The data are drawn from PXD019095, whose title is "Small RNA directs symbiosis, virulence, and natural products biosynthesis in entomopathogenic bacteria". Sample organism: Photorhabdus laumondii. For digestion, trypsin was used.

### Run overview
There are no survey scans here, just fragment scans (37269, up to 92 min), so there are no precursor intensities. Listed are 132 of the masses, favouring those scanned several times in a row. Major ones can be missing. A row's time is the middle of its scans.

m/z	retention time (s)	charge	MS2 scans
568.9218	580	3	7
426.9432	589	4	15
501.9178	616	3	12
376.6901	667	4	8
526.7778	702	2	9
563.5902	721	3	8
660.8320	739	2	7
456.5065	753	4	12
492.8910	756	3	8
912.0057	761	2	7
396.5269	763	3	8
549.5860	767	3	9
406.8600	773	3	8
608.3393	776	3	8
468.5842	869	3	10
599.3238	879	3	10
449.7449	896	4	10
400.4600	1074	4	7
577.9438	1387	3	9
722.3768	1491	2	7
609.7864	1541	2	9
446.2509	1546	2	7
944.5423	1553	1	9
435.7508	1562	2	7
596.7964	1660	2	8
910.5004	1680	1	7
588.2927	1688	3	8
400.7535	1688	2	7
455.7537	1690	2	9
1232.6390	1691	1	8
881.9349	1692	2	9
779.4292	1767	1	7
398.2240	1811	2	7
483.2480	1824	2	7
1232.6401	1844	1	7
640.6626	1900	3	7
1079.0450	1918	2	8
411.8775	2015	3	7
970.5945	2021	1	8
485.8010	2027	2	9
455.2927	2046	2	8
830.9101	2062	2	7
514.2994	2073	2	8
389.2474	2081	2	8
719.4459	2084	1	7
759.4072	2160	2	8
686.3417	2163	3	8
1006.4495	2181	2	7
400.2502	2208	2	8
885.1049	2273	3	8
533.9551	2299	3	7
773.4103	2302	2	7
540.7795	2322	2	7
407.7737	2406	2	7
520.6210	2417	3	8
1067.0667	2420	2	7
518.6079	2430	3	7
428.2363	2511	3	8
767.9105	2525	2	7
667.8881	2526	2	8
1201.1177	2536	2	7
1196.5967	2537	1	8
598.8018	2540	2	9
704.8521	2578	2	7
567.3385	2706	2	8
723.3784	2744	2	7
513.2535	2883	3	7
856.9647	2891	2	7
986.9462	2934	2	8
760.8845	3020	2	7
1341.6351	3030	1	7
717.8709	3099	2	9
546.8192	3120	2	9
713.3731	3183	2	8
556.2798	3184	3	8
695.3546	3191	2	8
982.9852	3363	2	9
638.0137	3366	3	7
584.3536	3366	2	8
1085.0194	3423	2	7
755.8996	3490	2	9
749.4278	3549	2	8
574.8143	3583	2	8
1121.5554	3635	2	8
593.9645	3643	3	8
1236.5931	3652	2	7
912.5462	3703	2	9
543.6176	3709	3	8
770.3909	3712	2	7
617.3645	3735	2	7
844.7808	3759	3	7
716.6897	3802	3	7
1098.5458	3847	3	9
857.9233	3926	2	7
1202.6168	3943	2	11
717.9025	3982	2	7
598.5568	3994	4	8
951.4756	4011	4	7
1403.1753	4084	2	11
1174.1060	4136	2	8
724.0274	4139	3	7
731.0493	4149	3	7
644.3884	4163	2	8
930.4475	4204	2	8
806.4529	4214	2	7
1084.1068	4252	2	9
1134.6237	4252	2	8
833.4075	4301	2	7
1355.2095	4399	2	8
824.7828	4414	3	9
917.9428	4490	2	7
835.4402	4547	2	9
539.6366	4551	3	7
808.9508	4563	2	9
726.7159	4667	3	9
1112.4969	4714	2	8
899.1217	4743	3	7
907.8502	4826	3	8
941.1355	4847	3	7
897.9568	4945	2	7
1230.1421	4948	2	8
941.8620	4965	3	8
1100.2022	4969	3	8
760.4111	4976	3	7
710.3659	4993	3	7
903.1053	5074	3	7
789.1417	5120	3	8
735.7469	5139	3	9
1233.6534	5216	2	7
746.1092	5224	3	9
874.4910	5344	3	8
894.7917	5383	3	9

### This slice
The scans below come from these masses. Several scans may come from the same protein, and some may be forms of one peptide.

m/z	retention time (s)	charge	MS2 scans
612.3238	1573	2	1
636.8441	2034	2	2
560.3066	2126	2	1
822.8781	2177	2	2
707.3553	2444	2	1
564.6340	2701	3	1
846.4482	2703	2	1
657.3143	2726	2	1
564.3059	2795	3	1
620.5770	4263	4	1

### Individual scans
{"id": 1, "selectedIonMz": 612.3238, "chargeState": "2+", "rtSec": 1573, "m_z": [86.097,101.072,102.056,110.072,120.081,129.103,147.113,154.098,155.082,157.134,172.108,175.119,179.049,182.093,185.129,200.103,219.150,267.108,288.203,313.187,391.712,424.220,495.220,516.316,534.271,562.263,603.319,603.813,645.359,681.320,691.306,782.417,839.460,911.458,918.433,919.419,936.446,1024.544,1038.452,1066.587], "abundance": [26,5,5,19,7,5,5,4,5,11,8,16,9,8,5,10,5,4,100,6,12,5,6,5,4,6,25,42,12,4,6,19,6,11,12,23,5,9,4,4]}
Fragment ions: y2 288.203 | parent-NH3 2+ 603.813 | L/I immonium 86.097 | parent-H2O 2+ 603.319 | b8-NH3 919.419 | y6 782.417 | H immonium 110.072 | y1 175.119 | y5 645.359 | b8-H2O 918.433 | y6 2+ 391.712 | internal-AL-CO 157.134 | y7 911.458 | b2 200.103 | y8 1024.544 | a2 172.108 | b2-H2O 182.093 | b5-NH3 562.263 | internal-HELD 495.220 | b3 313.187 | b6-NH3 691.306 | y4 516.316 | internal-AL 185.129 | a1 101.072 | E immonium 102.056 | b4-H2O 424.220 | b8 936.446 | internal-EH 267.108
Candidate: QALEHELDIR
Certainty: 99%

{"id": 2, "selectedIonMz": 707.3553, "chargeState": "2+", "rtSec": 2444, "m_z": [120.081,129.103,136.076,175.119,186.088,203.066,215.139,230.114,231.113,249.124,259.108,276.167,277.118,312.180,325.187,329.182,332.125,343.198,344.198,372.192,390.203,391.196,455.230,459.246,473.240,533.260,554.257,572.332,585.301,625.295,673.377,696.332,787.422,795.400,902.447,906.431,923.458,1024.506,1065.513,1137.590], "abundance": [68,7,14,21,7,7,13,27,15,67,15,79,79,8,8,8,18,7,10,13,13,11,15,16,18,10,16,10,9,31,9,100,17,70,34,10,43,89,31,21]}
Fragment ions: y6 696.332 | y9 1024.506 | b2 277.118 | y2 276.167 | y7 795.400 | F immonium 120.081 | a2 249.124 | y8 923.458 | y5 625.295 | internal-TQ 230.114 | y1 175.119 | y10 1137.590 | b4-H2O 473.240 | y4 554.257 | b2-H2O 259.108 | Y immonium 136.076 | b3-H2O 372.192 | b3 390.203 | internal-IT 215.139 | y3 391.196 | y8-NH3 906.431 | internal-TQV 329.182 | internal-ITQ-H2O 325.187 | internal-ITQ 343.198
Candidate: EFITQVAAYDTR
Certainty: 99%

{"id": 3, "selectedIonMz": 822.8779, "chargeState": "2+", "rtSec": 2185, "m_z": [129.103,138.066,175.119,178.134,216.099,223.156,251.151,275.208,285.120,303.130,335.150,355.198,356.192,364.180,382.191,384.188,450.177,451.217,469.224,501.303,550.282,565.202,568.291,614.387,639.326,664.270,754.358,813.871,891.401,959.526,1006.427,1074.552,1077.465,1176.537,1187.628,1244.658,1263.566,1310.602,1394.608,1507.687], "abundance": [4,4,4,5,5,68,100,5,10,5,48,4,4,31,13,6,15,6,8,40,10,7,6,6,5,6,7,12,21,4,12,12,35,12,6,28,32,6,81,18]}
Fragment ions: b2 251.151 | y12 1394.608 | a2 223.156 | y2 335.150 | y9 1077.465 | y11 1263.566 | b3-H2O 364.180 | y7 891.401 | y13 1507.687 | y3 450.177 | b3 382.191 | y8 1006.427 | parent-H2O 2+ 813.871 | y10 1176.537 | b5-H2O 550.282 | b4 469.224 | b7 754.358 | y4 565.202 | b5 568.291 | b4-H2O 451.217 | b12 1310.602 | y5 664.270 | b6 639.326 | y1 175.119
Candidate: HLMSVADNLVDDC(cam)R
Certainty: 99%
Likely co-fragmented peptide: SGASVGIDDMVIPEKK/2 at m/z 823.43, with b3 216.099 | y2 275.208 | b4 303.130 | y4 501.303 | y5 614.387 | y8 959.526 | y9 1074.552 | y10 1187.628 | y11 1244.658

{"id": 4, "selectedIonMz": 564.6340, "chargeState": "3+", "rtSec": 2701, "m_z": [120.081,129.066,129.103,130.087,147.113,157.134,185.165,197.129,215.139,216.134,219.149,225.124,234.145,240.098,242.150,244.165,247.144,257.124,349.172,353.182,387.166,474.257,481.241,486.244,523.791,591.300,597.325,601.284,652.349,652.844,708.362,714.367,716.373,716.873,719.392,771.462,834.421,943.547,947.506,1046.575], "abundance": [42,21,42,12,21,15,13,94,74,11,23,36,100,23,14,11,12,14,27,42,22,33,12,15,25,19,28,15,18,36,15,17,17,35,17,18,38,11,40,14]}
Fragment ions: y2 234.145 | a2 215.139 | y1-H2O 129.103 | F immonium 120.081 | b3-H2O 353.182 | y8 947.506 | y7 834.421 | b2-H2O 225.124 | y11-NH3 2+ 652.844 | y12-NH3 2+ 716.873 | y8 2+ 474.257 | y10 2+ 597.325 | y3 349.172 | y9 2+ 523.791 | internal-FV-CO 219.149 | y1 147.113 | y5 591.300 | y11-H2O 2+ 652.349 | y6 719.392 | y12-H2O 2+ 716.373 | internal-LQ 242.150 | internal-QQ 257.124 | y9 1046.575 | y1-NH3 130.087 | internal-FV 247.144 | b4-H2O 481.241 | y2-H2O 216.134
Candidate: ELQQFVIDKLEN(deam)SK
Certainty: 99%

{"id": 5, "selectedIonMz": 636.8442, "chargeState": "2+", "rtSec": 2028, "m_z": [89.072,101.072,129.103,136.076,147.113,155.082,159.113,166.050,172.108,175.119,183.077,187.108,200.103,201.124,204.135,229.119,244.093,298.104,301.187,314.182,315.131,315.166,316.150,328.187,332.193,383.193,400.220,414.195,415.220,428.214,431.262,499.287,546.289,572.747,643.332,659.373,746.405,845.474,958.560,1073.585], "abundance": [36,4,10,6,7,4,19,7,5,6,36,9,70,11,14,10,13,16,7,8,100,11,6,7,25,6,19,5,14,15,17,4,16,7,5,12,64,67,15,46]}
Fragment ions: b3 315.131 | b2 200.103 | y8 845.474 | y7 746.405 | y10 1073.585 | b2-NH3 183.077 | y3 332.193 | a4 400.220 | y4 431.262 | y5 546.289 | b3-NH3 298.104 | y9 958.560 | b4 428.214 | y2 204.135 | internal-DIVS 415.220 | internal-QD 244.093 | y6 659.373 | internal-SL 201.124 | y3-NH3 315.166 | internal-DI 229.119 | y1-H2O 129.103 | y2-NH3 187.108 | y3-H2O 314.182 | y1 147.113 | internal-DIV 328.187 | internal-SLD 316.150 | a2 172.108 | Q immonium 101.072
Candidate: AQDIVSLDVQGK
Certainty: 99%

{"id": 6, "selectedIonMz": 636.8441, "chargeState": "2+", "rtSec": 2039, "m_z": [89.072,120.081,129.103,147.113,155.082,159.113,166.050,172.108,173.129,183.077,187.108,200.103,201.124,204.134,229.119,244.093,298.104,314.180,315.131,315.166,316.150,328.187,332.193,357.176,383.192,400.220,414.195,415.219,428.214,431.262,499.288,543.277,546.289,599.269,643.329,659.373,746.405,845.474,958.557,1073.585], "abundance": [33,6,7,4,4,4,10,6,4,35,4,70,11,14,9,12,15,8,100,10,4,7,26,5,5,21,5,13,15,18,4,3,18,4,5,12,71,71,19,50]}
The same precursor as scan 5 and at about the same time. Recurring here: scan 5's y3, y4, y5, y6, y7, y8, y9 and y10.
Fragment ions: b3 315.131 | y8 845.474 | y7 746.405 | b2 200.103 | y10 1073.585 | b2-NH3 183.077 | y3 332.193 | a4 400.220 | y9 958.557 | y4 431.262 | y5 546.289 | b3-NH3 298.104 | b4 428.214 | y2 204.134 | internal-DIVS 415.219 | y6 659.373 | internal-QD 244.093 | internal-SL 201.124 | y3-NH3 315.166 | internal-DI 229.119 | y3-H2O 314.180 | y1-H2O 129.103 | internal-DIV 328.187 | a2 172.108 | internal-QDI 357.176 | y2-NH3 187.108 | y1 147.113 | internal-SLD 316.150 | internal-SL-CO 173.129
Candidate: AQDIVSLDVQGK
Certainty: 99%

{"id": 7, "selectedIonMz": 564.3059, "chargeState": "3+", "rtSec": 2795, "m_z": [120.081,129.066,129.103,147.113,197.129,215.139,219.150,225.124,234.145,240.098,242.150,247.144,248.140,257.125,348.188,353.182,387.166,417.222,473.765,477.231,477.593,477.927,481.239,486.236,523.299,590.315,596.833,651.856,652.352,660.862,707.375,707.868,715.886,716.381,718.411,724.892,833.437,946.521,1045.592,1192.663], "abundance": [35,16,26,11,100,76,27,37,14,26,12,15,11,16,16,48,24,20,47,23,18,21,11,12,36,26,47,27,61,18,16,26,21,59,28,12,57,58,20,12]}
Against scan 4, the neutral mass is about 0.98 Da lighter. Recurring here: scan 4's y1 and y2. Moved by the same mass: scan 4's y3 to 348.188, y5 to 590.315, y6 to 718.411, y7 to 833.437, y8 to 946.521.
Fragment ions: a2 215.139 | y11-NH3 2+ 652.352 | y12-NH3 2+ 716.381 | y8 946.521 | y7 833.437 | b3-H2O 353.182 | y10 2+ 596.833 | y8 2+ 473.765 | b2-H2O 225.124 | y9 2+ 523.299 | F immonium 120.081 | y6 718.411 | internal-FV-CO 219.150 | y11-H2O 2+ 651.856 | y5 590.315 | y1-H2O 129.103 | y4 477.231 | y12-H2O 2+ 715.886 | y9 1045.592 | y7 2+ 417.222 | y11 2+ 660.862 | internal-QQ 257.125 | y3 348.188 | internal-FV 247.144 | y2 234.145 | internal-LQ 242.150 | y12 2+ 724.892 | y10 1192.663 | b4-H2O 481.239 | y1 147.113
Candidate: ELQQFVIDKLENSK
Certainty: 99%

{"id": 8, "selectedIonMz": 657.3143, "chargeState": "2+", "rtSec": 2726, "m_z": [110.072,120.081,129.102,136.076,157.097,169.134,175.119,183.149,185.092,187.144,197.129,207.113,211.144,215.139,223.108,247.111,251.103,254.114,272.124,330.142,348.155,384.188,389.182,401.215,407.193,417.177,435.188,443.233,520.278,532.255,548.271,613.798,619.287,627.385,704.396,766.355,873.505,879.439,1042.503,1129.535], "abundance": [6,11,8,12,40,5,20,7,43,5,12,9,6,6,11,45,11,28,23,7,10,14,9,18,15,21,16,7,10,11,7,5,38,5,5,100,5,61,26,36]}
Fragment ions: y6 766.355 | y7 879.439 | b2 185.092 | a2 157.097 | y5 619.287 | y9 1129.535 | b3-H2O 254.114 | y8 1042.503 | b3 272.124 | b4-H2O 417.177 | y1 175.119 | y3 401.215 | b4 435.188 | a4 407.193 | y3-NH3 384.188 | Y immonium 136.076 | F immonium 120.081 | internal-SY-CO 223.108 | internal-SY 251.103 | y4 532.255 | internal-PSY 348.155 | a5 520.278 | b5 548.271 | internal-PSY-H2O 330.142 | y10 2+ 613.798
Candidate: SPSYIFSMPER
Certainty: 99%

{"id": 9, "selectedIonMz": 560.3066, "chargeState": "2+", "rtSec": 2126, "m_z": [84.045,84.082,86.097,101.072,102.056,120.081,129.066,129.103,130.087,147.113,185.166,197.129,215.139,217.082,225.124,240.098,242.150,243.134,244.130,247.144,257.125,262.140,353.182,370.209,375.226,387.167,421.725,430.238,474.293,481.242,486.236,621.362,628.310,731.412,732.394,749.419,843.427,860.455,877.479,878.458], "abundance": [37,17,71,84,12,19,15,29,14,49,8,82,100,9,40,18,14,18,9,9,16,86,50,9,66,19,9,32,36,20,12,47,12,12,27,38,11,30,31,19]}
Against scan 7, this peptide measures about 571.30 Da lighter. The peaks in common include scan 7's y1. Moved by the same mass: scan 7's y7 to 262.140 (y2 here), y8 to 375.226 (y3 here), y9 to 474.293 (y4 here), y10 to 621.362 (y5 here).
Fragment ions: a2 215.139 | y2 262.140 | Q immonium 101.072 | L/I immonium 86.097 | y3 375.226 | b3-H2O 353.182 | y1 147.113 | y5 621.362 | b2-H2O 225.124 | y6 749.419 | E-H2O immonium 84.045 | y4 474.293 | y7-H2O 2+ 430.238 | y7 877.479 | y7-NH3 860.455 | y1-H2O 129.103 | y6-NH3 732.394 | b4-H2O 481.242 | F immonium 120.081 | b2 243.134 | K-NH3 immonium 84.082 | internal-QQ 257.125 | y1-NH3 130.087 | internal-LQ 242.150 | b5-H2O 628.310 | a1 102.056 | y6-H2O 731.412 | internal-FV 247.144 | internal-LQQ 370.209 | y2-H2O 244.130
Candidate: ELQQFVIDK
Certainty: 99%

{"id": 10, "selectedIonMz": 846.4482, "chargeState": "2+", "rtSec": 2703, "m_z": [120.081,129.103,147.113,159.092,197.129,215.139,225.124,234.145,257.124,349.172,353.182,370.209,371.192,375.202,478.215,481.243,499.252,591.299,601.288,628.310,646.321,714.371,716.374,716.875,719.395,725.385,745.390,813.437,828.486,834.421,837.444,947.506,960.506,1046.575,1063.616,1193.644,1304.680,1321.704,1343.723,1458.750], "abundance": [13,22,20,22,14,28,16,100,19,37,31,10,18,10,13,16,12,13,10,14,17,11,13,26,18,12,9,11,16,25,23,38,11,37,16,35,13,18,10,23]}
Same neutral mass as scan 4, at another charge and at about the same time. The peaks in common include that scan's y1, y2, y3, y5, y6, y7, y8 and y9.
Fragment ions: y2 234.145 | y8 947.506 | y3 349.172 | y9 1046.575 | y10 1193.644 | b3-H2O 353.182 | a2 215.139 | y12-NH3 2+ 716.875 | y7 834.421 | b12 1458.750 | parent-H2O 2+ 837.444 | y1-H2O 129.103 | y1 147.113 | internal-QQ 257.124 | y6 719.395 | y11 1321.704 | b3 371.192 | b5 646.321 | b2-H2O 225.124 | b4-H2O 481.243 | b5-H2O 628.310 | y4 478.215 | F immonium 120.081 | y12-H2O 2+ 716.374 | y11-NH3 1304.680 | y5 591.299 | b4 499.252 | y12 2+ 725.385 | internal-LQQ 370.209 | b11 1343.723 | internal-QFV 375.202 | b6 745.390
Candidate: ELQQFVIDKLEN(deam)SK
Certainty: 99%

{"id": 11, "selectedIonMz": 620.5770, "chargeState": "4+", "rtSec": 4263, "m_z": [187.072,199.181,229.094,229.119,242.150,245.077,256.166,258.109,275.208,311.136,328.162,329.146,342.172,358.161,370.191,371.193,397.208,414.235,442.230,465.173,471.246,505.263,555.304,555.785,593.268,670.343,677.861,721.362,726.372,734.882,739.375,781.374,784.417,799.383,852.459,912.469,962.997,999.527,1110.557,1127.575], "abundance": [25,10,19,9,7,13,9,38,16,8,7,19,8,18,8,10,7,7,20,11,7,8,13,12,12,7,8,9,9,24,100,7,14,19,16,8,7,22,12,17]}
Fragment ions: y6 739.375 | b3 258.109 | b2 187.072 | y12 2+ 734.882 | y8 999.527 | b5 442.230 | b8 799.383 | internal-NN 229.094 | b4 329.146 | internal-LDE 358.161 | y7 852.459 | y2 275.208 | y13 2+ 784.417 | internal-DE 245.077 | internal-PHDDK 593.268 | y9-NH3 2+ 555.785 | y9-NH3 1110.557 | internal-PHDD 465.173 | internal-DAAL 371.193 | y6-H2O 721.362 | internal-AAL 256.166 | internal-LD 229.119 | y12-NH3 2+ 726.372 | b9 912.469 | internal-NNI 342.172 | y6 2+ 370.191 | y4 505.263 | b4-H2O 311.136 | y11 2+ 677.861 | a5 414.235 | internal-VNN 328.162 | b7 670.343 | y16 2+ 962.997 | internal-LLDE 471.246 | b8-H2O 781.374 | internal-IQ 242.150
Candidate: ADAALLDELVNNIQFIPHDDKK
Certainty: 99%

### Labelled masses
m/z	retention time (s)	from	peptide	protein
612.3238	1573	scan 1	QALEHELDIR	wzzE
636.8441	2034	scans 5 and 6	AQDIVSLDVQGK	rsfS
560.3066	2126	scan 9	ELQQFVIDK	rsfS
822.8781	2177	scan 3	HLMSVADNLVDDC(cam)R	rsfS
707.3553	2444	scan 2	EFITQVAAYDTR	wzzE
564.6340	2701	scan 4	ELQQFVIDKLEN(deam)SK	rsfS
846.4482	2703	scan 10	ELQQFVIDKLEN(deam)SK	rsfS
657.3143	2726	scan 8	SPSYIFSMPER	FAD-dependent oxidoreductase (A0A6L9JXE9)
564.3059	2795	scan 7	ELQQFVIDKLENSK	rsfS
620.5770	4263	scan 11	ADAALLDELVNNIQFIPHDDKK	wzzE

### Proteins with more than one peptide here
- Scans 1, 2 and 11: 3 peptides of ECA polysaccharide chain length modulation protein (wzzE, A0A6L9JRT6). These scans cover residues 13-22, 106-117 and 137-158 of its 351 residues.
- Scans 3, 4, 5, 6, 7, 9 and 10: 4 peptides of Ribosomal silencing factor RsfS (rsfS, A0A6L9JP67). These scans cover residues 5-30 and 47-60 of its 105 residues.